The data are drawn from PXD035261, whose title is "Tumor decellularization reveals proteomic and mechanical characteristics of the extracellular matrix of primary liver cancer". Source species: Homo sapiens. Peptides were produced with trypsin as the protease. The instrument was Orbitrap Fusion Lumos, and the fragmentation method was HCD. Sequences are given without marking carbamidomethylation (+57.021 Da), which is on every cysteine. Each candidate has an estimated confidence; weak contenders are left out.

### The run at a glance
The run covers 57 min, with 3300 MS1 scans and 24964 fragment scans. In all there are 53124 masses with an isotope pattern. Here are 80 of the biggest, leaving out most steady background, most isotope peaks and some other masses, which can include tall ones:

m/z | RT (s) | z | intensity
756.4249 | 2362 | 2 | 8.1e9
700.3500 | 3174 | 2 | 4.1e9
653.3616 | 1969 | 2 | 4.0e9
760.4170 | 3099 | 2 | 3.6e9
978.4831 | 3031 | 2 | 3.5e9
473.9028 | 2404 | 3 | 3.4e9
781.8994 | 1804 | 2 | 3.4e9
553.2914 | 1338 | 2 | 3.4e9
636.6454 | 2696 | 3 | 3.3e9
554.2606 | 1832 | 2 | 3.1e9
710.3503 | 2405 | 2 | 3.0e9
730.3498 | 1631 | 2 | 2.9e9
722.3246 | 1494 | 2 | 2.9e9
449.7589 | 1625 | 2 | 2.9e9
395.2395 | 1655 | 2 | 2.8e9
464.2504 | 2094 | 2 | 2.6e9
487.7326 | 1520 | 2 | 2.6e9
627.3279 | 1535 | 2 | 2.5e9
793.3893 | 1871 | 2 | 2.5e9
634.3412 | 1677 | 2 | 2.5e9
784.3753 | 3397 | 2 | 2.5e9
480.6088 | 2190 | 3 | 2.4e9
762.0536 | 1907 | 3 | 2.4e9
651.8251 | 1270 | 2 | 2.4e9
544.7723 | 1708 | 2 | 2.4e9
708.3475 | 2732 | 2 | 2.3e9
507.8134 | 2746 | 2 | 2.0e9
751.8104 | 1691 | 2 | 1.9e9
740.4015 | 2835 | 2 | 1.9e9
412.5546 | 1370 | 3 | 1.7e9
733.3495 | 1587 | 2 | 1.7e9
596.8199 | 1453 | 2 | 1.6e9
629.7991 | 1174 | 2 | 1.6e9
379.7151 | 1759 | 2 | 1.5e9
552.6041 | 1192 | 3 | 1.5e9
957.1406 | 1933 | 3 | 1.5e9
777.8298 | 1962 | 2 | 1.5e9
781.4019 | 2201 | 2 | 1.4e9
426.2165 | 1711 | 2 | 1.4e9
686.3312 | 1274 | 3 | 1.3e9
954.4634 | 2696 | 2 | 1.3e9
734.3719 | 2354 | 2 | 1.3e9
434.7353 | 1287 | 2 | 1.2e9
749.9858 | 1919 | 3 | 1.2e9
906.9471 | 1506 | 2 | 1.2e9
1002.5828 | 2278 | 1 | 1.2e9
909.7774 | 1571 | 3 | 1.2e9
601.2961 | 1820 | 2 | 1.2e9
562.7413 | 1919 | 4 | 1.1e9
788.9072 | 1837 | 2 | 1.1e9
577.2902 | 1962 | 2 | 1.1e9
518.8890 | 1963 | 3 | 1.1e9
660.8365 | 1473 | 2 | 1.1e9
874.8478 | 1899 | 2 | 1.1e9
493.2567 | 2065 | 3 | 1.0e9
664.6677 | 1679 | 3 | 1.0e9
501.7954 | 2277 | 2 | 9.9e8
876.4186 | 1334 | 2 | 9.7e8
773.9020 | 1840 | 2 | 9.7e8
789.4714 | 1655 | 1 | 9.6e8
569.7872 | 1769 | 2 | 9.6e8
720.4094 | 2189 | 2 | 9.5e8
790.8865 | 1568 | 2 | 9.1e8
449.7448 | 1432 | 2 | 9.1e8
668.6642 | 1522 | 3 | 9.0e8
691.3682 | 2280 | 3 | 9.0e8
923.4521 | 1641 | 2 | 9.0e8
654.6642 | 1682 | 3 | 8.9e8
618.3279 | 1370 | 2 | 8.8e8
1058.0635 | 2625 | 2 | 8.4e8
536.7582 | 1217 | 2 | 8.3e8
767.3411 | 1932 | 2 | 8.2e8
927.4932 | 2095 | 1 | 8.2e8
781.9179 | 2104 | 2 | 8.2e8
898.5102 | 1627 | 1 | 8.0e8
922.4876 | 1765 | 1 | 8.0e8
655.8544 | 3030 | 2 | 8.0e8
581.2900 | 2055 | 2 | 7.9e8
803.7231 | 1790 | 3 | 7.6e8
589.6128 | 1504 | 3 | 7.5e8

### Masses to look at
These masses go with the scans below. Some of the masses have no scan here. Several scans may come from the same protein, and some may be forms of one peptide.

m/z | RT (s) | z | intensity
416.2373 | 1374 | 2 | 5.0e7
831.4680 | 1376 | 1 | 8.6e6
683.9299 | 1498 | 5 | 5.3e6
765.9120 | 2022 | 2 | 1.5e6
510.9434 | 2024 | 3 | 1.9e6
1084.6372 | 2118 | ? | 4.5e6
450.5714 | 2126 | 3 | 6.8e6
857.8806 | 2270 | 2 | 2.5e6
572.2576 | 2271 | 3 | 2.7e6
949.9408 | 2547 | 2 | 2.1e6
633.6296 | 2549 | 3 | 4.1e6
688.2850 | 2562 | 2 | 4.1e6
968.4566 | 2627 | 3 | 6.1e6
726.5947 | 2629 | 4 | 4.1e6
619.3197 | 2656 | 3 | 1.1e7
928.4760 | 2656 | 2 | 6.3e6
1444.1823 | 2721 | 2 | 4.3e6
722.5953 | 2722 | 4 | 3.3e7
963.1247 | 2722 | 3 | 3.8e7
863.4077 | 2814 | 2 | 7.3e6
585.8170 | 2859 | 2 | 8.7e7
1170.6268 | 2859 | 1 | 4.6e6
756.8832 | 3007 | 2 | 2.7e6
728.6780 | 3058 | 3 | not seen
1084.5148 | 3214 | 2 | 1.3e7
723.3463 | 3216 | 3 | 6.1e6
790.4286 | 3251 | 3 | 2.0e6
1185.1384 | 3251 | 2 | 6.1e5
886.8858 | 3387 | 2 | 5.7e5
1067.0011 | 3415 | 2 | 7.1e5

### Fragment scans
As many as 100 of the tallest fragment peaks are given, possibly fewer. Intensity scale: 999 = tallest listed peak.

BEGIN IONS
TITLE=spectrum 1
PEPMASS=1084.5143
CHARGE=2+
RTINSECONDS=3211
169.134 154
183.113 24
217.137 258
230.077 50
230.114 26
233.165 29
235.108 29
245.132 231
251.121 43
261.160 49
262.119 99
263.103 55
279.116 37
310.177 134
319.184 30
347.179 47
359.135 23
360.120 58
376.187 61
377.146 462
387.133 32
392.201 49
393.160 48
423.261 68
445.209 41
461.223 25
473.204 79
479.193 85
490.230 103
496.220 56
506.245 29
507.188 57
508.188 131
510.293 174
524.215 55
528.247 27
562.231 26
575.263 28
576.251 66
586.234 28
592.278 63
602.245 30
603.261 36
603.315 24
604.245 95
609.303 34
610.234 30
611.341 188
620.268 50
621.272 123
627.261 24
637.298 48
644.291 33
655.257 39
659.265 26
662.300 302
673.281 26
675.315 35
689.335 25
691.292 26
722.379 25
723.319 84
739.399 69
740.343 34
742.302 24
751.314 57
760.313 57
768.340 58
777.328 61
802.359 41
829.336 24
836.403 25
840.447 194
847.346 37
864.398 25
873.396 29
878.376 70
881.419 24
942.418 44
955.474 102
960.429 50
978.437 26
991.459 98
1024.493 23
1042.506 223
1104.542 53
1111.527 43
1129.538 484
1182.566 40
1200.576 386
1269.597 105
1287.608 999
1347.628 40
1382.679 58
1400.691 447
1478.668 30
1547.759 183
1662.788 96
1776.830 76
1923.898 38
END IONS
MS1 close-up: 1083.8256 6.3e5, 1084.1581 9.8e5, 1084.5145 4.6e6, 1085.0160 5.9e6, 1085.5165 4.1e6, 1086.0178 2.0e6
Fragment matches: y(2) at 310.177, y(3) at 423.261, y(4) at 510.293, y(5) at 611.341, y(6) at 739.399, y(7) at 840.447, y(8) at 955.474, y(9) at 1042.506, y(10) at 1129.538, y(11) at 1200.576, y(12) at 1287.608, y(13) at 1400.691, y(14) at 1547.759, y(15) at 1662.788, y(16) at 1776.830, y(17) at 1923.898, b(2) at 245.132, b(3) at 392.201, b(4) at 506.245, b(5) at 621.272, b(6) at 768.340, b(7) at 881.419, y(6)-NH3 at 722.379, y(9)-H2O at 1024.493, y(10)-H2O at 1111.527, y(11)-H2O at 1182.566, y(11)-NH3 2+ at 592.278, y(12)-H2O at 1269.597, y(13)-H2O at 1382.679, b(5)-H2O at 603.261, b(5)-NH3 at 604.245, b(6)-NH3 at 751.314, b(7)-NH3 at 864.398, a(2) at 217.137, a(6) at 740.343, int. ND at 230.077, int. TQ at 230.114, int. FL-CO at 233.165, int. DF-CO at 235.108, int. MF-CO at 251.121, int. FL at 261.160, int. FN at 262.119, int. DF at 263.103, int. MF at 279.116, int. DFL at 376.187, int. FND at 377.146, int. MFN at 393.160, int. NDFL at 490.230, int. MFND at 508.188, int. FNDF at 524.215
Potential peptides: {"LMFNDFLSASSDTQTSLYK": "99%"}

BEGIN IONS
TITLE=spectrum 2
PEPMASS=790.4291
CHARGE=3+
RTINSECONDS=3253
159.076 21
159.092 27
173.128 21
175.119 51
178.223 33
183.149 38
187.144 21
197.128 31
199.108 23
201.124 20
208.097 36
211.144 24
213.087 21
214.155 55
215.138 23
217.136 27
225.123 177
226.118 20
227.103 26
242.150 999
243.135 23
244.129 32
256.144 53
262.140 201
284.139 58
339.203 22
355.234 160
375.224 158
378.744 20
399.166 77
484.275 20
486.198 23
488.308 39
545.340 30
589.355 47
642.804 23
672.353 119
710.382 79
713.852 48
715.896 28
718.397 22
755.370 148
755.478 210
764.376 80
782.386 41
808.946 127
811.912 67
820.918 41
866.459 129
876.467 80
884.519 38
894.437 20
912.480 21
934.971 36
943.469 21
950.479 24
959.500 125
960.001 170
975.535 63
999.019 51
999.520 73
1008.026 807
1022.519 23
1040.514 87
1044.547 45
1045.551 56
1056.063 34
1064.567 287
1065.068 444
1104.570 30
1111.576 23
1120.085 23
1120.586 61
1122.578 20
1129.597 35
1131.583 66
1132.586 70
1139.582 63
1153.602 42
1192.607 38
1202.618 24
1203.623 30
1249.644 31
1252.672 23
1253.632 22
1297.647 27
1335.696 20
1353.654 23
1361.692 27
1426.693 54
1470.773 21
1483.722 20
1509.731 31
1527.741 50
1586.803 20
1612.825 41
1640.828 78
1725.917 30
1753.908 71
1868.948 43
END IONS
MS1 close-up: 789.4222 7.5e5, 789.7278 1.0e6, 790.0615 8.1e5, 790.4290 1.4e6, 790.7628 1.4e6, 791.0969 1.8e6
Fragment matches: y(2) at 262.140, y(3) at 375.224, y(4) at 488.308, y(5) at 589.355, y(6) at 718.397, y(8) at 876.467, y(9) at 975.535, y(10) at 1104.570, y(13) 2+ at 715.896, y(15) 2+ at 808.946, y(16) 2+ at 866.459, y(17) 2+ at 959.500, y(18) 2+ at 1008.026, y(18) 3+ at 672.353, y(19) 2+ at 1064.567, b(2) at 242.150, b(3) at 355.234, y(2)-H2O at 244.129, y(18)-H2O 2+ at 999.019, y(18)-NH3 2+ at 999.520, y(19)-NH3 2+ at 1056.063, y(20)-NH3 2+ at 1120.085, b(2)-NH3 at 225.123, a(2) at 214.155, int. GT at 159.076, int. LP-CO at 183.149, int. TI-CO at 187.144, int. TI-H2O at 197.128, int. LP at 211.144, int. TI at 215.138, int. LE at 243.135, int. PW-CO at 256.144, int. PW at 284.139, int. QLP at 339.203, int. PWD at 399.166, int. PWDS at 486.198, imm W at 159.092, y(17) 2+ iso1 at 960.001, y(19) 2+ iso1 at 1065.068
Potential peptides: {"IQLPWDSVGRLEVGTETIIDK": "99%"}

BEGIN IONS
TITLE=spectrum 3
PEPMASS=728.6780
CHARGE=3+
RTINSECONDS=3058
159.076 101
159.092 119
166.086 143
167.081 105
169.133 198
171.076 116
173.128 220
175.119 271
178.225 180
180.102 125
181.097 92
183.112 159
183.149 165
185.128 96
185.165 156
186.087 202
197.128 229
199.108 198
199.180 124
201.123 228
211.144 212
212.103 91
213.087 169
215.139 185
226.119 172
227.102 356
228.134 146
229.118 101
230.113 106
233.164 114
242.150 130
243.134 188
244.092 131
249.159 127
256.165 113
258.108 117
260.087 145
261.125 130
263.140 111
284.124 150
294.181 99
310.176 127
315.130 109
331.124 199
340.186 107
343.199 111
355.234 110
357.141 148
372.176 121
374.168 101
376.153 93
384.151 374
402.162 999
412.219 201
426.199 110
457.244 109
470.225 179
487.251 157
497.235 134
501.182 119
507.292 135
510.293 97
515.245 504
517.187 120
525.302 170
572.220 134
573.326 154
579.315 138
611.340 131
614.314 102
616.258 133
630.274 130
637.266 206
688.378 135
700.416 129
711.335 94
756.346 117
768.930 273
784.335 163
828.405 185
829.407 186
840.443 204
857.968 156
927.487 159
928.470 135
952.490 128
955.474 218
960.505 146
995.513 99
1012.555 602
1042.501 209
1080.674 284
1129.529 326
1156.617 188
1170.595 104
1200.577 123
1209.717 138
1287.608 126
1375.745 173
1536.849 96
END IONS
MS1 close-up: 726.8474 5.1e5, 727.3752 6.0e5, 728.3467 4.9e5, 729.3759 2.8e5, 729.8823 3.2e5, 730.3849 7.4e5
Relative to scan 1, this peptide measures about 16.00 Da heavier. The peaks in common include that scan's y(4), y(5), y(7), y(8), y(9), y(10), y(11) and y(12). Moved by the same mass: scan 1's b(2) to 261.125, b(5) to 637.266, b(6) to 784.335.
Fragment matches: y(2) at 310.176, y(4) at 510.293, y(5) at 611.340, y(7) at 840.443, y(8) at 955.474, y(9) at 1042.501, y(10) at 1129.529, y(11) at 1200.577, y(12) at 1287.608, b(2) at 261.125, b(5) at 637.266, b(6) at 784.335, b(2)-CH4SO at 197.128
Potential peptides: {"LM(ox)FNDFLSASSDTQTSLYK": "90%"}

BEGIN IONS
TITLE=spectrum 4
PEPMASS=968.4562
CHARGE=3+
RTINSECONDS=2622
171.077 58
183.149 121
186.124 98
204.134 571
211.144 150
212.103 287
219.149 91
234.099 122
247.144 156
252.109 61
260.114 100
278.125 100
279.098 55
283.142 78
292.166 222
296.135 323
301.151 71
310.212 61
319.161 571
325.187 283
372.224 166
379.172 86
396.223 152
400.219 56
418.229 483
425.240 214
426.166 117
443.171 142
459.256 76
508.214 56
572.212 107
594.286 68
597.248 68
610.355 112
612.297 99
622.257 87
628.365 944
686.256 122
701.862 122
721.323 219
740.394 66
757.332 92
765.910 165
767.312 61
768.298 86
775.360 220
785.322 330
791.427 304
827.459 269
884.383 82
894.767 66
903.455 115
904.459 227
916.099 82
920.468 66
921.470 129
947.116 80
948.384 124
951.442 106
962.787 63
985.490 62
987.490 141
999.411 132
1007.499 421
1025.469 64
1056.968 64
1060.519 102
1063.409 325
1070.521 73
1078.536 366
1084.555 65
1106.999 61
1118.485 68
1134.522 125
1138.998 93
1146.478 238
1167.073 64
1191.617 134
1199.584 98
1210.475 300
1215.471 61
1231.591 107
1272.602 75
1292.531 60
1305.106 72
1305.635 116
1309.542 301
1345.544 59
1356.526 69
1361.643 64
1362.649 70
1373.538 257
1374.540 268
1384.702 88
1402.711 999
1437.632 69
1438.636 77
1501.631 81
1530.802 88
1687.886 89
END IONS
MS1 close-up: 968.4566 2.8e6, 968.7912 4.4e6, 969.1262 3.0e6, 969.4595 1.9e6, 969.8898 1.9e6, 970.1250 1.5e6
Fragment matches: y(2) at 204.134, y(3) at 319.161, y(4) at 418.229, y(6) at 628.365, y(7) at 791.427, y(7) 2+ at 396.223, y(8) at 920.468, y(9) at 1007.499, y(10) at 1078.536, y(11) at 1191.617, y(13) at 1402.711, y(13) 2+ at 701.862, y(14) at 1530.802, y(14) 2+ at 765.910, b(3) at 296.135, b(4) at 443.171, b(5) at 572.212, b(6) at 686.256, b(7) at 785.322, b(8) at 948.384, b(9) at 1063.409, b(10) at 1210.475, b(11) at 1373.538, b(12) at 1501.631, b(18) 2+ at 1056.968, y(2)-H2O at 186.124, y(3)-H2O at 301.151, y(4)-H2O at 400.219, y(6)-H2O at 610.355, y(8)-NH3 at 903.455, y(10)-H2O at 1060.519, y(13)-H2O at 1384.702, b(3)-H2O at 278.125, b(4)-CH4SO at 379.172, b(5)-CH4SO at 508.214, b(6)-CH4SO at 622.257, b(7)-CH4SO at 721.323, b(7)-H2O at 767.312, b(7)-NH3 at 768.298, b(8)-CH4SO at 884.383, b(9)-CH4SO at 999.411, b(10)-CH4SO at 1146.478, b(11)-CH4SO at 1309.542, b(11)-NH3 at 1356.526, b(12)-CH4SO at 1437.632, a(7) at 757.332, a(11) at 1345.544, prec-CH4SO 3+ at 947.116, prec-NH3 3+ at 962.787, int. PI-CO at 183.149, int. PI at 211.144, int. PN at 212.103, int. YD at 279.098, int. YK at 292.166, int. PIV at 310.212, int. PNL at 325.187, int. PIVD at 425.240, int. YDF at 426.166, int. PNLASE at 612.297, b(11) iso1 at 1374.540, b(12)-CH4SO iso1 at 1438.636
Potential peptides: {"GTHM(ox)ENVYDFYKPNLASEYPIVDGK": "99%"}

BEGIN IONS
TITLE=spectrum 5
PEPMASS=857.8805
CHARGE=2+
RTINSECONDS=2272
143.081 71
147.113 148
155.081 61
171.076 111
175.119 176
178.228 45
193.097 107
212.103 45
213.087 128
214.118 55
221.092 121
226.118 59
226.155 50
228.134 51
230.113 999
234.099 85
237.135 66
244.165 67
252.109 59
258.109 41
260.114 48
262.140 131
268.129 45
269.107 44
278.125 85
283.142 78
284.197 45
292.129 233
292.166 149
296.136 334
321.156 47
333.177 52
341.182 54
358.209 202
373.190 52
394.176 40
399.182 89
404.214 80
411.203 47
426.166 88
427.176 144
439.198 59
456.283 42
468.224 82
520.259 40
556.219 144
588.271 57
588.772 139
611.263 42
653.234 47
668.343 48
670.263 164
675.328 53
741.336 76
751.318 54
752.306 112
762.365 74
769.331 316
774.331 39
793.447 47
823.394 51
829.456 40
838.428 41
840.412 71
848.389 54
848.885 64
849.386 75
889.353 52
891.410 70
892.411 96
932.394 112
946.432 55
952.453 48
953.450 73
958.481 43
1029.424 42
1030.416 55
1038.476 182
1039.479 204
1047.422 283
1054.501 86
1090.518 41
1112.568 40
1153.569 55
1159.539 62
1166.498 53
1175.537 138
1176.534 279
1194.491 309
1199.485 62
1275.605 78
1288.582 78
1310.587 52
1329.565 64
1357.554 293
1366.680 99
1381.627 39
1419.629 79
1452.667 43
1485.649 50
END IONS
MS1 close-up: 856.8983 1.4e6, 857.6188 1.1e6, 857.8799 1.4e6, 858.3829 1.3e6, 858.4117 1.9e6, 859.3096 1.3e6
Fragment matches: y(2) at 230.113, y(3) at 358.209, y(5) at 668.343, y(7) at 946.432, y(9) at 1159.539, y(10) at 1288.582, y(11) at 1419.629, b(3) at 296.136, b(4) at 427.176, b(5) at 556.219, b(6) at 670.263, b(7) at 769.331, b(8) at 932.394, b(9) at 1047.422, b(10) at 1194.491, b(11) at 1357.554, b(12) at 1485.649, y(2)-H2O at 212.103, y(2)-NH3 at 213.087, y(3)-NH3 at 341.182, b(3)-H2O at 278.125, b(6)-NH3 at 653.234, b(7)-H2O at 751.318, b(7)-NH3 at 752.306, a(4) at 399.182, a(7) at 741.336, a(10) at 1166.498, a(11) at 1329.565, int. NV at 214.118, int. KP at 226.155, int. HM at 269.107, int. YK at 292.166, int. YDF at 426.166
Potential peptides: {"GTHMENVYDFYKPN": "99%"}

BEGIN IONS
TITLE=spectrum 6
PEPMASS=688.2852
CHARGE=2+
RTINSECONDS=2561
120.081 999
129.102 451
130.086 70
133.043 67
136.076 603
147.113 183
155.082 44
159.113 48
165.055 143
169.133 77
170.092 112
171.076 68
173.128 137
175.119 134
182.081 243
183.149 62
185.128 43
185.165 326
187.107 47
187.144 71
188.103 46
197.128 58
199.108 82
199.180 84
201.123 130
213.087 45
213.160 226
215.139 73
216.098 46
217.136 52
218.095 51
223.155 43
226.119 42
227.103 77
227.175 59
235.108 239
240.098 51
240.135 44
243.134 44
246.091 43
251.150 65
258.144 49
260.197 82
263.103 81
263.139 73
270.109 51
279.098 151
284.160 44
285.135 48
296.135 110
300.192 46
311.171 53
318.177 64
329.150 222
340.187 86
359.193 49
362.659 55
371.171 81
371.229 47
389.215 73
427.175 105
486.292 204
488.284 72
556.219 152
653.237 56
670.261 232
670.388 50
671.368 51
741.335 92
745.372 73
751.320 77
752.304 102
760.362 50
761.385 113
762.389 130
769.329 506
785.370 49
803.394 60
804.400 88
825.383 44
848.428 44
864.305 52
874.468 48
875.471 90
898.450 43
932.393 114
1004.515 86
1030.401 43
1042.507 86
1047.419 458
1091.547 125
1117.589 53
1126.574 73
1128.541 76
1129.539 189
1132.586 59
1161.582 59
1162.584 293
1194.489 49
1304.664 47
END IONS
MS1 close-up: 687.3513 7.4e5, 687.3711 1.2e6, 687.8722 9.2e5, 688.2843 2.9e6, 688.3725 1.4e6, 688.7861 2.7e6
Compared with scan 5, this peptide measures about 339.19 Da lighter. Shared peaks include that scan's b(3), b(4), b(5), b(6), b(7), b(8), b(9) and b(10). Shifted by that mass: that scan's y(5) to 329.150 (y(2) here).
Fragment matches: y(1) at 182.081, y(2) at 329.150, b(3) at 296.135, b(4) at 427.175, b(5) at 556.219, b(6) at 670.261, b(7) at 769.329, b(8) at 932.393, b(9) at 1047.419, b(10) at 1194.489, b(6)-NH3 at 653.237, b(7)-H2O at 751.320, b(7)-NH3 at 752.304, b(9)-NH3 at 1030.401, a(7) at 741.335, imm F at 120.081, imm Y at 136.076
Potential peptides: {"GTHMENVYDFY": "99%"}

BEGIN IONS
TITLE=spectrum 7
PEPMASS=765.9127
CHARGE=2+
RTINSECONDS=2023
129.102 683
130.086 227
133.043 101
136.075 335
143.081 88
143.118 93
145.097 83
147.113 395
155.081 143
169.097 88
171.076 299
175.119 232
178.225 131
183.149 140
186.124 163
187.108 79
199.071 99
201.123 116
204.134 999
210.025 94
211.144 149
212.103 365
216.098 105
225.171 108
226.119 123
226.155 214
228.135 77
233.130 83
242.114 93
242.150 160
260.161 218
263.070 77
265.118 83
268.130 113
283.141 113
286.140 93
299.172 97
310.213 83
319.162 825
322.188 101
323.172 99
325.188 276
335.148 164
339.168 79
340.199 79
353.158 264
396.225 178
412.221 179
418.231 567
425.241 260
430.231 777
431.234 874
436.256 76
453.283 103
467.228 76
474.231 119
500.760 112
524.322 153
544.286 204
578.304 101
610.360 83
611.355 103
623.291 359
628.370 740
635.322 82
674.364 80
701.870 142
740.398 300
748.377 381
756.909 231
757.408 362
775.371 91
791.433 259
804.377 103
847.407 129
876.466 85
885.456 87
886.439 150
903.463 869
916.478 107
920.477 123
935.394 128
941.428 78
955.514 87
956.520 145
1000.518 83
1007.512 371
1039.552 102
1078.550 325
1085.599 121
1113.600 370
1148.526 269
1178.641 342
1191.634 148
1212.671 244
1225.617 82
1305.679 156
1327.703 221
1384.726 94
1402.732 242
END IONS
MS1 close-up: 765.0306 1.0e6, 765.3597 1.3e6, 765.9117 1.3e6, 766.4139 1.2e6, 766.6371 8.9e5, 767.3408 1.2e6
Compared with scan 4, this peptide measures about 1372.54 Da lighter. The peaks in common include that scan's y(7), y(7) 2+, y(8), y(9), y(10), y(11), y(13) and y(13) 2+.
Fragment matches: y(1) at 147.113, y(2) at 204.134, y(3) at 319.162, y(4) at 418.231, y(6) at 628.370, y(7) at 791.433, y(7) 2+ at 396.225, y(8) at 920.477, y(9) at 1007.512, y(10) at 1078.550, y(11) at 1191.634, y(12) at 1305.679, y(13) at 1402.732, y(13) 2+ at 701.870, b(2) at 226.155, b(3) at 340.199, b(4) at 453.283, b(5) at 524.322, b(6) at 611.355, b(7) at 740.398, b(8) at 903.463, b(9) at 1000.518, b(9) 2+ at 500.760, b(10) at 1113.600, b(11) at 1212.671, b(12) at 1327.703, b(13) at 1384.726, y(1)-H2O at 129.102, y(1)-NH3 at 130.086, y(2)-H2O at 186.124, y(2)-NH3 at 187.108, y(6)-H2O at 610.360, b(3)-H2O at 322.188, b(3)-NH3 at 323.172, b(4)-NH3 at 436.256, b(8)-H2O at 885.456, b(8)-NH3 at 886.439, a(10) at 1085.599, prec-H2O 2+ at 756.909, prec-NH3 2+ at 757.408, int. PI-CO at 183.149, int. PI at 211.144, int. PN at 212.103, int. NL at 228.135, int. NLA at 299.172, int. PIV at 310.213, int. PNL at 325.188, int. PIVD at 425.241, imm Y at 136.075
Potential peptides: {"KPNLASEYPIVDGK": "99%"}

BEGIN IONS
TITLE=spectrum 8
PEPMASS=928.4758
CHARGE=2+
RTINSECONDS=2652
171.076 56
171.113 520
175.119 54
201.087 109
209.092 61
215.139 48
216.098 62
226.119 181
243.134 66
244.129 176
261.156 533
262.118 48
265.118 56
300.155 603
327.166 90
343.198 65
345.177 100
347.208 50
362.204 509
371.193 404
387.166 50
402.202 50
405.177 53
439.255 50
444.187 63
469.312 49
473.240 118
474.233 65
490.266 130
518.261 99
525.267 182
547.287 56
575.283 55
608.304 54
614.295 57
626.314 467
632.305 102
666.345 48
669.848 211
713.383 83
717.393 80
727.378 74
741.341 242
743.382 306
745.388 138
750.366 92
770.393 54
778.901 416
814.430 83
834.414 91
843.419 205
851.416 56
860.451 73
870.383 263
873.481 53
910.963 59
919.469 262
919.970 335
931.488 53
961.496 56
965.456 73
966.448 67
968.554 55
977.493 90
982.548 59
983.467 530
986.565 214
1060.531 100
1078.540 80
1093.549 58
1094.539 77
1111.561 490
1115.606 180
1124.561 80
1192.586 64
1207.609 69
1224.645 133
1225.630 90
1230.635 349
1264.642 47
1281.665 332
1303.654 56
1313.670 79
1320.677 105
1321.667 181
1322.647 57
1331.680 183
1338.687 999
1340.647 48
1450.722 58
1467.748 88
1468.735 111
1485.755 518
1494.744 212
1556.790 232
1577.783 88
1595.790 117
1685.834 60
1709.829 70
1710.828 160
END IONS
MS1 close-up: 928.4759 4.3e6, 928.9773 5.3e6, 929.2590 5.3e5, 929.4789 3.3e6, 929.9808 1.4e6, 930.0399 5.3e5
Fragment matches: y(2) at 261.156, y(3) at 362.204, y(4) at 525.267, y(5) at 626.314, y(6) at 741.341, y(7) at 870.383, y(8) at 983.467, y(9) at 1111.561, y(10) at 1224.645, y(11) at 1281.665, y(12) at 1338.687, y(12) 2+ at 669.848, y(13) at 1485.755, y(13) 2+ at 743.382, y(14) at 1556.790, y(14) 2+ at 778.901, y(15) at 1685.834, y(15) 2+ at 843.419, b(2) at 171.113, b(3) at 300.155, b(4) at 371.193, b(5) at 518.261, b(6) at 575.283, b(7) at 632.305, b(8) at 745.388, b(9) at 873.481, b(10) at 986.565, b(11) at 1115.606, b(12) at 1230.635, b(13) at 1331.680, b(13) 2+ at 666.345, b(14) at 1494.744, b(15) at 1595.790, b(16) at 1709.829, y(2)-NH3 at 244.129, y(3)-NH3 at 345.177, y(5)-H2O at 608.304, y(8)-H2O at 965.456, y(8)-NH3 at 966.448, y(9)-H2O at 1093.549, y(9)-NH3 at 1094.539, y(10)-NH3 at 1207.609, y(11)-NH3 at 1264.642, y(12)-H2O at 1320.677, y(12)-NH3 at 1321.667, y(13)-H2O at 1467.748, y(13)-NH3 at 1468.735, y(14)-NH3 2+ at 770.393, y(15)-H2O 2+ at 834.414, b(7)-H2O at 614.295, b(8)-H2O at 727.378, b(10)-H2O at 968.554, b(13)-H2O at 1313.670, b(15)-H2O at 1577.783, a(4) at 343.198, a(5) at 490.266, a(6) at 547.287, a(8) at 717.393, prec-H2O 2+ at 919.469, prec-NH3 2+ at 919.970, int. EA at 201.087, int. LE-CO at 215.139, int. TN at 216.098, int. LE at 243.134, int. FGG at 262.118, int. TY at 265.118, int. EAFG at 405.177
Potential peptides: {"GLEAFGGLKLEDTYTNK": "99%"}

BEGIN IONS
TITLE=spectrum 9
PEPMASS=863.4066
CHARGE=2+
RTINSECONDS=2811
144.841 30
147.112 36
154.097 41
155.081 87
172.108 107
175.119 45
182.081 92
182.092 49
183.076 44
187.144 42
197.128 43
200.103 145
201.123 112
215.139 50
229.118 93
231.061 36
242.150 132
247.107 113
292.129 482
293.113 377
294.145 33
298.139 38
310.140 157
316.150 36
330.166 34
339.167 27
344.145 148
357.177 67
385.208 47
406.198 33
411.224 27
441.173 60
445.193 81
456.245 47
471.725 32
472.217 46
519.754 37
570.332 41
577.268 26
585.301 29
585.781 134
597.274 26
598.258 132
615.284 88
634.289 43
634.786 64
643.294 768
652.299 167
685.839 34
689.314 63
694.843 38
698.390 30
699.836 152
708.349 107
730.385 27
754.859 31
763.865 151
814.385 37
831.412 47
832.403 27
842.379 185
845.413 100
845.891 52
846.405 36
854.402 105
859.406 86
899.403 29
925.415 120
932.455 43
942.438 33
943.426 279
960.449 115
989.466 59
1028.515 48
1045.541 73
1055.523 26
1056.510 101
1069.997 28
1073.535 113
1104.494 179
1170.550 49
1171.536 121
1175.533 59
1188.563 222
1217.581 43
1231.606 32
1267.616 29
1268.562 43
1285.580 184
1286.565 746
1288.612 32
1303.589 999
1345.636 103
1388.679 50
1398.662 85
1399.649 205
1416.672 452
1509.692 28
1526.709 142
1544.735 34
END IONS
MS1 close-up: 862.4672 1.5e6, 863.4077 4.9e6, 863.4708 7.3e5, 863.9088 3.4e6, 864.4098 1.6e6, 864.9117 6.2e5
Fragment matches: y(1) at 182.081, y(2) at 310.140, y(13) at 1526.709, y(13) 2+ at 763.865, b(2) at 200.103, b(6) at 615.284, b(8) at 859.406, b(9) at 960.449, b(10) at 1073.535, b(11) at 1188.563, b(12) at 1303.589, b(12) 2+ at 652.299, b(13) at 1416.672, b(14) at 1544.735, y(2)-H2O at 292.129, y(2)-NH3 at 293.113, y(3)-NH3 at 406.198, y(13)-NH3 at 1509.692, y(13)-H2O 2+ at 754.859, b(2)-H2O at 182.092, b(2)-NH3 at 183.076, b(5)-H2O at 441.173, b(6)-H2O at 597.274, b(6)-NH3 at 598.258, b(8)-NH3 at 842.379, b(9)-H2O at 942.438, b(9)-NH3 at 943.426, b(9)-H2O 2+ at 471.725, b(9)-NH3 2+ at 472.217, b(10)-H2O at 1055.523, b(10)-NH3 at 1056.510, b(11)-H2O at 1170.550, b(11)-NH3 at 1171.536, b(11)-H2O 2+ at 585.781, b(12)-H2O at 1285.580, b(12)-NH3 at 1286.565, b(12)-H2O 2+ at 643.294, b(13)-H2O at 1398.662, b(13)-NH3 at 1399.649, b(13)-H2O 2+ at 699.836, a(2) at 172.108, a(8) at 831.412, a(9) at 932.455, a(10) at 1045.541, a(13) at 1388.679, prec-H2O 2+ at 854.402, int. TL-CO at 187.144, int. TL-H2O at 197.128, int. LD-CO at 201.123, int. TL at 215.139, int. LD at 229.118, int. DD at 231.061, int. LQ at 242.150, int. TLD at 330.166, int. LDD at 344.145, int. DLQ at 357.177, int. TLDD at 445.193, int. PFTLDD at 689.314
Potential peptides: {"QAGSDRPFTLDDLQY": "99%"}

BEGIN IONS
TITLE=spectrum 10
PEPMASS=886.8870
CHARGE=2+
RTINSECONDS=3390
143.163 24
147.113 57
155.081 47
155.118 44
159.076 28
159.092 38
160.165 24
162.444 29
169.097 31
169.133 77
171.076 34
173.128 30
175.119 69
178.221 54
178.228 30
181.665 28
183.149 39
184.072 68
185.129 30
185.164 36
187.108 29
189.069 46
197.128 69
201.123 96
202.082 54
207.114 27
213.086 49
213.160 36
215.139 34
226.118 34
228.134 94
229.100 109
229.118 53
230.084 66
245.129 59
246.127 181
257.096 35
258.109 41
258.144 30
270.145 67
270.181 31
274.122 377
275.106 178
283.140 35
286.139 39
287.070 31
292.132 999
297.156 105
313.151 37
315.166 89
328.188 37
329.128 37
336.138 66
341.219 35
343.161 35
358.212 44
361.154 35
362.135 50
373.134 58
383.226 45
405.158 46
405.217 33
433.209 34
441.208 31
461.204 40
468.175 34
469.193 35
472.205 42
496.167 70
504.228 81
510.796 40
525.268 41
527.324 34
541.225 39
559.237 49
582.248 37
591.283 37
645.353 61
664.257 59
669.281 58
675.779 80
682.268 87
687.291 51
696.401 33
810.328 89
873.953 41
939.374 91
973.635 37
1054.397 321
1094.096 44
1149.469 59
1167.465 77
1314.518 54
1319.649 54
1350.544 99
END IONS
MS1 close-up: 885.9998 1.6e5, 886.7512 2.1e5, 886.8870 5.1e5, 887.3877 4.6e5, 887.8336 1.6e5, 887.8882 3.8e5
Fragment matches: y(2) at 292.132, y(3) at 405.217, b(2) at 189.069, b(3) at 336.138, b(4) at 496.167, b(6) at 682.268, b(7) at 810.328, b(8) at 939.374, b(9) at 1054.397, y(2)-H2O at 274.122, b(6)-H2O at 664.257, b(10)-H2O at 1149.469, b(12)-H2O at 1350.544, a(4) at 468.175, int. SVQ-H2O at 297.156, int. SVQ at 315.166, int. DIN at 343.161, int. SLC at 361.154, int. QED at 373.134, int. VQED at 472.205
Potential peptides: {"MGFCSVQEDINSLCL": "99%"}

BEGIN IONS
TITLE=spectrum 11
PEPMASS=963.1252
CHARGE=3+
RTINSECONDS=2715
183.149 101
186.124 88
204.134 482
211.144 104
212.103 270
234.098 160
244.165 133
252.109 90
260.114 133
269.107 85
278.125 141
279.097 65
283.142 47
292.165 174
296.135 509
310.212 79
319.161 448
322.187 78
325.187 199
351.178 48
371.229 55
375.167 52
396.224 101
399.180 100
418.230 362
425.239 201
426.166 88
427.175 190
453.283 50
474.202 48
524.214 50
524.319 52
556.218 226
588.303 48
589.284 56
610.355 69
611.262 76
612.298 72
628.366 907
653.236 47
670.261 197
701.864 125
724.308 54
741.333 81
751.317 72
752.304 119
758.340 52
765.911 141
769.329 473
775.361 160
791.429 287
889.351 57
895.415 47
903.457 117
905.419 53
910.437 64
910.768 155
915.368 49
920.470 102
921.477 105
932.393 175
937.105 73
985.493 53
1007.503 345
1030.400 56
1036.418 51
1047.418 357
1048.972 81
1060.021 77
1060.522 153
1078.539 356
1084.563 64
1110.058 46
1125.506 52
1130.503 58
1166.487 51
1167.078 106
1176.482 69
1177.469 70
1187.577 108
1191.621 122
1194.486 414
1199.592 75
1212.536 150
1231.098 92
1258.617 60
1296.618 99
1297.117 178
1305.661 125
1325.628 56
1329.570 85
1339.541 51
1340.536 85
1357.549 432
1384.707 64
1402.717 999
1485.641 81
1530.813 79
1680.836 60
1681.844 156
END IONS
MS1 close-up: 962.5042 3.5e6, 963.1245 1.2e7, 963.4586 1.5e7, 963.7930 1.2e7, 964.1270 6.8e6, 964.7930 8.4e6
Compared with scan 4, the neutral mass is about 15.99 Da lighter. The peaks in common include scan 4's y(8), y(9), y(10), y(11), y(13), y(13) 2+, y(14) and y(14) 2+. Moved by the same mass: that scan's b(4) to 427.175, b(5) to 556.218, b(6) to 670.261, b(7) to 769.329, b(8) to 932.393.
Fragment matches: y(2) at 204.134, y(3) at 319.161, y(4) at 418.230, y(6) at 628.366, y(7) at 791.429, y(8) at 920.470, y(9) at 1007.503, y(10) at 1078.539, y(11) at 1191.621, y(12) at 1305.661, y(13) at 1402.717, y(13) 2+ at 701.864, y(14) at 1530.813, y(14) 2+ at 765.911, y(18) 2+ at 1060.021, y(21) 2+ at 1231.098, y(22) 2+ at 1296.618, y(23) 3+ at 910.437, b(3) at 296.135, b(4) at 427.175, b(5) at 556.218, b(6) at 670.261, b(7) at 769.329, b(8) at 932.393, b(9) at 1047.418, b(9) 2+ at 524.214, b(10) at 1194.486, b(11) at 1357.549, b(12) at 1485.641, b(15) 2+ at 905.419, b(18) 2+ at 1048.972, b(19) 2+ at 1130.503, y(2)-H2O at 186.124, y(6)-H2O at 610.355, y(10)-H2O at 1060.522, y(13)-H2O at 1384.707, b(3)-H2O at 278.125, b(6)-NH3 at 653.236, b(7)-H2O at 751.317, b(7)-NH3 at 752.304, b(8)-NH3 at 915.368, b(9)-NH3 at 1030.400, b(10)-H2O at 1176.482, b(10)-NH3 at 1177.469, b(11)-H2O at 1339.541, a(4) at 399.180, a(7) at 741.333, a(10) at 1166.487, int. PI-CO at 183.149, int. PI at 211.144, int. PN at 212.103, int. HM at 269.107, int. YD at 279.097, int. YK at 292.165, int. PIV at 310.212, int. PNL at 325.187, int. PNLA at 396.224, int. PIVD at 425.239, int. YDF at 426.166, int. KPNL at 453.283, int. MENV at 474.202, int. PNLASE at 612.298, y(23) 3+ iso1 at 910.768, y(8) iso1 at 921.477, y(22) 2+ iso1 at 1297.117
Potential peptides: {"GTHMENVYDFYKPNLASEYPIVDGK": "99%"}

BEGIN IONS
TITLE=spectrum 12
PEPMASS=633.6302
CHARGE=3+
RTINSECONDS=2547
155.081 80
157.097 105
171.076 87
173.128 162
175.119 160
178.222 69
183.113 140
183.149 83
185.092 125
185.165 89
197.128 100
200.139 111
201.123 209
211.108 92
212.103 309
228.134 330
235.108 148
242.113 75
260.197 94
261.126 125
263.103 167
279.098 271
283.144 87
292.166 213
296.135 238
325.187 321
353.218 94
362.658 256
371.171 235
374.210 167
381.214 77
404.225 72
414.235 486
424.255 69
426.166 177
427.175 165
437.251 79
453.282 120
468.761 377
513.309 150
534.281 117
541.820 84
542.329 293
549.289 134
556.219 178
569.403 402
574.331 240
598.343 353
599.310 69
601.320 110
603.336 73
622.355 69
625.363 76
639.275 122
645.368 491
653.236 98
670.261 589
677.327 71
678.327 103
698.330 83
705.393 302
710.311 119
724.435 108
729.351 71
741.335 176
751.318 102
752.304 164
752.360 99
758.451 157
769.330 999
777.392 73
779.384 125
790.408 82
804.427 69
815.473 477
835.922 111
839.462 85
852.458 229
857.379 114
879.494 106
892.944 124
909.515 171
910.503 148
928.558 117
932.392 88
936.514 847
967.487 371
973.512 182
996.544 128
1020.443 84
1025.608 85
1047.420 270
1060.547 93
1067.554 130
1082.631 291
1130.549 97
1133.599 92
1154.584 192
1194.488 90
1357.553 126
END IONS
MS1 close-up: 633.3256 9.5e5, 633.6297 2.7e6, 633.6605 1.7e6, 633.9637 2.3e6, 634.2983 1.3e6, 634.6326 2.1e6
Compared with scan 5, the neutral mass is about 184.12 Da heavier. Recurring here: scan 5's b(4), b(5), b(6), b(7), b(8), b(9), b(10) and b(11). Shifted by that mass: scan 5's y(2) to 414.235 (y(4) here), y(3) to 542.329 (y(5) here), y(5) to 852.458 (y(7) here), y(7) to 1130.549 (y(9) here).
Fragment matches: y(4) at 414.235, y(5) at 542.329, y(6) at 705.393, y(7) at 852.458, y(8) at 967.487, y(9) at 1130.549, b(3) at 296.135, b(4) at 427.175, b(5) at 556.219, b(6) at 670.261, b(7) at 769.330, b(8) at 932.392, b(9) at 1047.420, b(10) at 1194.488, b(11) at 1357.553, b(6)-NH3 at 653.236, b(7)-H2O at 751.318, b(7)-NH3 at 752.304, a(7) at 741.335, int. PNL at 325.187, int. YDF at 426.166, int. KPNL at 453.282
Potential peptides: {"GTHMENVYDFYKPNLA": "99%"}

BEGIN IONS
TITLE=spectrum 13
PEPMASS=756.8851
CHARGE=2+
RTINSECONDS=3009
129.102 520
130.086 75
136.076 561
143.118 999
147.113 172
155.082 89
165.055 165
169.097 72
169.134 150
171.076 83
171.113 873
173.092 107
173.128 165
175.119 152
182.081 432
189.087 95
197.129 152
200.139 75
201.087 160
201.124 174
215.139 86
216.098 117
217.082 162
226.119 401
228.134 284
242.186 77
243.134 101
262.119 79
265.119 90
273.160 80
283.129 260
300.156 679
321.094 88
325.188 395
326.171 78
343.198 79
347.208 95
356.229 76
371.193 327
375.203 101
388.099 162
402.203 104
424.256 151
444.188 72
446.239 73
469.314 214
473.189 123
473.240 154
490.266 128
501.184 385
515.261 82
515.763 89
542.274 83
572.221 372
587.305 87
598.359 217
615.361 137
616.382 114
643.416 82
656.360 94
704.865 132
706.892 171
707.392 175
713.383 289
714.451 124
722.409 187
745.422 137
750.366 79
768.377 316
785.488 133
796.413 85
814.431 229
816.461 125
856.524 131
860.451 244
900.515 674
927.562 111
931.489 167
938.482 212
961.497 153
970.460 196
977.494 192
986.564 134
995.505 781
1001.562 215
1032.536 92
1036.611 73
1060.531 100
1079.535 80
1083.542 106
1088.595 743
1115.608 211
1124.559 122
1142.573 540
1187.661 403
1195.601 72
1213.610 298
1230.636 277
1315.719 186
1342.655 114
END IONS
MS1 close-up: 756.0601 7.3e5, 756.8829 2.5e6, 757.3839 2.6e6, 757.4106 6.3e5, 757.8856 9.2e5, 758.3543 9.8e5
Relative to scan 8, this peptide measures about 343.18 Da lighter. The peaks in common include that scan's b(2), b(3), b(4), b(10), b(11) and b(12). Shifted by that mass: scan 8's y(4) to 182.081 (y(1) here), y(5) to 283.129 (y(2) here), y(9) to 768.377 (y(6) here), y(11) to 938.482 (y(8) here), y(12) to 995.505 (y(9) here).
Fragment matches: y(1) at 182.081, y(2) at 283.129, y(6) at 768.377, y(8) at 938.482, y(9) at 995.505, y(10) at 1142.573, y(11) at 1213.610, y(12) at 1342.655, b(2) at 171.113, b(3) at 300.156, b(4) at 371.193, b(10) at 986.564, b(11) at 1115.608, b(12) at 1230.636, y(2)-H2O at 265.119, y(6)-H2O at 750.366, y(9)-H2O at 977.494, y(10)-H2O at 1124.559, y(11)-H2O at 1195.601, a(2) at 143.118, a(4) at 343.198, int. GGL at 228.134, int. FGG at 262.119, int. GGLK at 356.229, int. FGGL at 375.203, imm Y at 136.076
Potential peptides: {"GLEAFGGLKLEDTY": "99%"}

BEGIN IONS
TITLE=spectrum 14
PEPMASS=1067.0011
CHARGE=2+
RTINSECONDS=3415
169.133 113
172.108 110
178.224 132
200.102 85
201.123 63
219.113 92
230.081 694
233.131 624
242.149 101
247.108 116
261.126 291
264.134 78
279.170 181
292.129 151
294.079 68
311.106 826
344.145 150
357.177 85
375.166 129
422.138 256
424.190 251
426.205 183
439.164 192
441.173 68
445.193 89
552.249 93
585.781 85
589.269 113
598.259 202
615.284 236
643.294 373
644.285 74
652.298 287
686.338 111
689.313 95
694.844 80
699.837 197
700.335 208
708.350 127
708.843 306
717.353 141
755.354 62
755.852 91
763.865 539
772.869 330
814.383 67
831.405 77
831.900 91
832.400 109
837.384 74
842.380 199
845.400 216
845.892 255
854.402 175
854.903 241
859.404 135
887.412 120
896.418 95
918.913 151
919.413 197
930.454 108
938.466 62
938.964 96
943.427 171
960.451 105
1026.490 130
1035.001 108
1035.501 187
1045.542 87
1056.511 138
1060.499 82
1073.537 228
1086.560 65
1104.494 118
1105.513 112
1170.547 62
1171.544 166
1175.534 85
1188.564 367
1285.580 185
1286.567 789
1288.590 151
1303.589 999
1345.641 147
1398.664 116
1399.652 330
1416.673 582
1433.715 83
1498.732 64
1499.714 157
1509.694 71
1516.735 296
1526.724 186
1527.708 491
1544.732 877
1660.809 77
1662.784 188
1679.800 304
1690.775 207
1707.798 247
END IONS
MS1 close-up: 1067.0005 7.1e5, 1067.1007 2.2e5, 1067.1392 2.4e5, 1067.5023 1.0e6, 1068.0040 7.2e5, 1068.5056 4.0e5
Against scan 9, the neutral mass is about 407.19 Da heavier. The peaks in common include that scan's b(8), b(9), b(10), b(11), b(12), b(12) 2+, b(13) and b(14). Shifted by that mass: scan 9's y(1) to 589.269 (y(4) here).
Fragment matches: y(2) at 279.170, y(3) at 426.205, y(4) at 589.269, b(2) at 200.102, b(6) at 615.284, b(8) at 859.404, b(9) at 960.451, b(10) at 1073.537, b(11) at 1188.564, b(12) at 1303.589, b(12) 2+ at 652.298, b(13) at 1416.673, b(13) 2+ at 708.843, b(14) at 1544.732, b(14) 2+ at 772.869, b(15) at 1707.798, b(15) 2+ at 854.402, b(5)-H2O at 441.173, b(6)-NH3 at 598.259, b(8)-NH3 at 842.380, b(9)-NH3 at 943.427, b(10)-NH3 at 1056.511, b(11)-H2O at 1170.547, b(11)-NH3 at 1171.544, b(11)-H2O 2+ at 585.781, b(12)-H2O at 1285.580, b(12)-NH3 at 1286.567, b(12)-H2O 2+ at 643.294, b(13)-H2O at 1398.664, b(13)-NH3 at 1399.652, b(13)-H2O 2+ at 699.837, b(14)-H2O at 1526.724, b(14)-NH3 at 1527.708, b(14)-H2O 2+ at 763.865, b(15)-NH3 at 1690.775, b(15)-H2O 2+ at 845.400, b(15)-NH3 2+ at 845.892, b(16)-H2O 2+ at 918.913, b(16)-NH3 2+ at 919.413, a(2) at 172.108, a(8) at 831.405, a(10) at 1045.542, a(14) at 1516.735, a(15) at 1679.800, prec-CH4SO 2+ at 1035.001, int. M(ox)I-CO at 233.131, int. LQ at 242.149, int. M(ox)I at 261.126, int. QY-CO at 264.134, int. QY at 292.129, int. YM(ox) at 311.106, int. LDD at 344.145, int. DLQ at 357.177, int. YM(ox)I at 424.190, int. QYM(ox) at 439.164, int. TLDD at 445.193, int. LQYM(ox) at 552.249, int. PFTLDD at 689.313, b(13)-H2O 2+ iso1 at 700.335, b(15) 2+ iso1 at 854.903, prec-CH4SO 2+ iso1 at 1035.501
Potential peptides: {"QAGSDRPFTLDDLQYM(ox)IF": "99%"}

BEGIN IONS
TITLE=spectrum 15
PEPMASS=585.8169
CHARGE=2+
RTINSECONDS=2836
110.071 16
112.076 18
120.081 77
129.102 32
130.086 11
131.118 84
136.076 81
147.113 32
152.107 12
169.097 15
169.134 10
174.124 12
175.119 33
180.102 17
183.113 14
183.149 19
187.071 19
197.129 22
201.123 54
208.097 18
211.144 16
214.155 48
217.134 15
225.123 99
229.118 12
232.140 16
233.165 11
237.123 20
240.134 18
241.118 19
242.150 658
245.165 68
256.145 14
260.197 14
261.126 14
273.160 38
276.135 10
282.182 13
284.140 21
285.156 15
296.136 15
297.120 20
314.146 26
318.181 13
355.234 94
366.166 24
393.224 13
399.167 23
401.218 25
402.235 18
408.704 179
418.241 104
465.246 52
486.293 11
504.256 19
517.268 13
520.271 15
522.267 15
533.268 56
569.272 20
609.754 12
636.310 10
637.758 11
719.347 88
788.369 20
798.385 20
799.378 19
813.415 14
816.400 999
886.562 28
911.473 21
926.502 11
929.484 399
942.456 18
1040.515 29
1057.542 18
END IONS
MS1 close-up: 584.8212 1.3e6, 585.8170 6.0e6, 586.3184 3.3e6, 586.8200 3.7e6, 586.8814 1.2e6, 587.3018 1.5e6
Relative to scan 2, the neutral mass is about 1198.65 Da lighter. Shared peaks include scan 2's b(2) and b(3). Shifted by that mass, divided by the ion's charge: scan 2's y(18) 2+ to 408.704 (y(7) 2+ here), y(19) 2+ to 465.246 (y(8) 2+ here).
Fragment matches: y(1) at 175.119, y(2) at 232.140, y(4) at 418.241, y(5) at 533.268, y(6) at 719.347, y(7) at 816.400, y(7) 2+ at 408.704, y(8) at 929.484, y(8) 2+ at 465.246, y(9) at 1057.542, b(2) at 242.150, b(3) at 355.234, y(4)-NH3 at 401.218, y(7)-H2O at 798.385, y(7)-NH3 at 799.378, y(8)-H2O at 911.473, y(9)-NH3 at 1040.515, y(9)-H2O 2+ at 520.271, b(2)-NH3 at 225.123, a(2) at 214.155, int. LP-CO at 183.149, int. LP at 211.144, int. PW-CO at 256.145, int. PW at 284.140, int. PWD at 399.167
Potential peptides: {"IQLPWDSVGR": "99%"}

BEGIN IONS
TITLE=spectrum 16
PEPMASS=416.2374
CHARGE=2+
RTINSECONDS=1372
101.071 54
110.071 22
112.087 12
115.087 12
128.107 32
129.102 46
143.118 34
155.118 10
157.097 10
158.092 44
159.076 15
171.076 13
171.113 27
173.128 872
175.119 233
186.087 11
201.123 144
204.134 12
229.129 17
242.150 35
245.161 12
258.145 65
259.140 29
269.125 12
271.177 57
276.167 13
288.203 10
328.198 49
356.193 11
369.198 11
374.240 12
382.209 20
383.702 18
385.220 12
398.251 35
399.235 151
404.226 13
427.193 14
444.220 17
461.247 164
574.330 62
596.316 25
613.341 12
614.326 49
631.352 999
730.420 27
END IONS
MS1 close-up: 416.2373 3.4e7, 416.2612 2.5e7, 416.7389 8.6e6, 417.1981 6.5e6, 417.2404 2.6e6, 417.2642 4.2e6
Fragment matches: y(1) at 175.119, y(2) at 276.167, y(3) at 404.226, y(4) at 461.247, y(5) at 574.330, y(6) at 631.352, y(7) at 730.420, b(2) at 201.123, b(3) at 258.145, y(1)-NH3 at 158.092, y(2)-NH3 at 259.140, y(4)-NH3 at 444.220, y(6)-H2O at 613.341, y(6)-NH3 at 614.326, a(2) at 173.128, int. VG-CO at 129.102, int. GL-CO at 143.118, int. VG at 157.097, int. GL at 171.113, int. GQ at 186.087, int. GLGQ at 356.193, imm Q at 101.071, imm R-NH3 at 112.087
Potential peptides: {"TVGLGQTR": "99%"}

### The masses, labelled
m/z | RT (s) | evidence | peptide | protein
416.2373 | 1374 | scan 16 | TVGLGQTR | HMGCS2
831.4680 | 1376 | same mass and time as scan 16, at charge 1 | TVGLGQTR | HMGCS2
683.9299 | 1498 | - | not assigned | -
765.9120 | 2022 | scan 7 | KPNLASEYPIVDGK | HMGCS2
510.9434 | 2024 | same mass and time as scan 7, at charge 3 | KPNLASEYPIVDGK | HMGCS2
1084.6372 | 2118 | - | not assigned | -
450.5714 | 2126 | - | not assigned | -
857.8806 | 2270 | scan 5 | GTHMENVYDFYKPN | HMGCS2
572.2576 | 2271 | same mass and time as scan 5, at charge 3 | GTHMENVYDFYKPN | HMGCS2
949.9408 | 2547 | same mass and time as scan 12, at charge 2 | GTHMENVYDFYKPNLA | HMGCS2
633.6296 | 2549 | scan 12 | GTHMENVYDFYKPNLA | HMGCS2
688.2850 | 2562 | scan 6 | GTHMENVYDFY | HMGCS2
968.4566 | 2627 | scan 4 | GTHM(ox)ENVYDFYKPNLASEYPIVDGK | HMGCS2
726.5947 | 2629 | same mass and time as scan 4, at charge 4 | GTHM(ox)ENVYDFYKPNLASEYPIVDGK | HMGCS2
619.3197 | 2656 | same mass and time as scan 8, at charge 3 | GLEAFGGLKLEDTYTNK | HMGCS2
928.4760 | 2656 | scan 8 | GLEAFGGLKLEDTYTNK | HMGCS2
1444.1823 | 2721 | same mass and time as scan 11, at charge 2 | GTHMENVYDFYKPNLASEYPIVDGK | HMGCS2
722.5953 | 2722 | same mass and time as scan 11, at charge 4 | GTHMENVYDFYKPNLASEYPIVDGK | HMGCS2
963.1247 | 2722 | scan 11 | GTHMENVYDFYKPNLASEYPIVDGK | HMGCS2
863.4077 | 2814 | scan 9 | QAGSDRPFTLDDLQY | HMGCS2
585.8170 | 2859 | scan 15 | IQLPWDSVGR | HMGCS2
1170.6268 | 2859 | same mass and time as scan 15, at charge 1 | IQLPWDSVGR | HMGCS2
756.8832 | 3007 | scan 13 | GLEAFGGLKLEDTY | HMGCS2
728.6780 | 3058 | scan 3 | LM(ox)FNDFLSASSDTQTSLYK | HMGCS2
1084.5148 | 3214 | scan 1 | LMFNDFLSASSDTQTSLYK | HMGCS2
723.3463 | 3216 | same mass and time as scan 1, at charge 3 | LMFNDFLSASSDTQTSLYK | HMGCS2
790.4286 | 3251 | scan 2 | IQLPWDSVGRLEVGTETIIDK | HMGCS2
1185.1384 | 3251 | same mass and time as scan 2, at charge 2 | IQLPWDSVGRLEVGTETIIDK | HMGCS2
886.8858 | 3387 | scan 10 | MGFCSVQEDINSLCL | HMGCS2
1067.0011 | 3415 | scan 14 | QAGSDRPFTLDDLQYM(ox)IF | HMGCS2

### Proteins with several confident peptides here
- Scans 1, 2, 3, 4, 5, 6, 7, 8, 9, 10, 11, 12, 13, 14, 15 and 16: 14 peptides of Hydroxymethylglutaryl-CoA synthase, mitochondrial (HMGCS2, P54868). These scans cover residues 85-107, 117-137, 232-256, 283-300 and 315-350 of its 508 residues.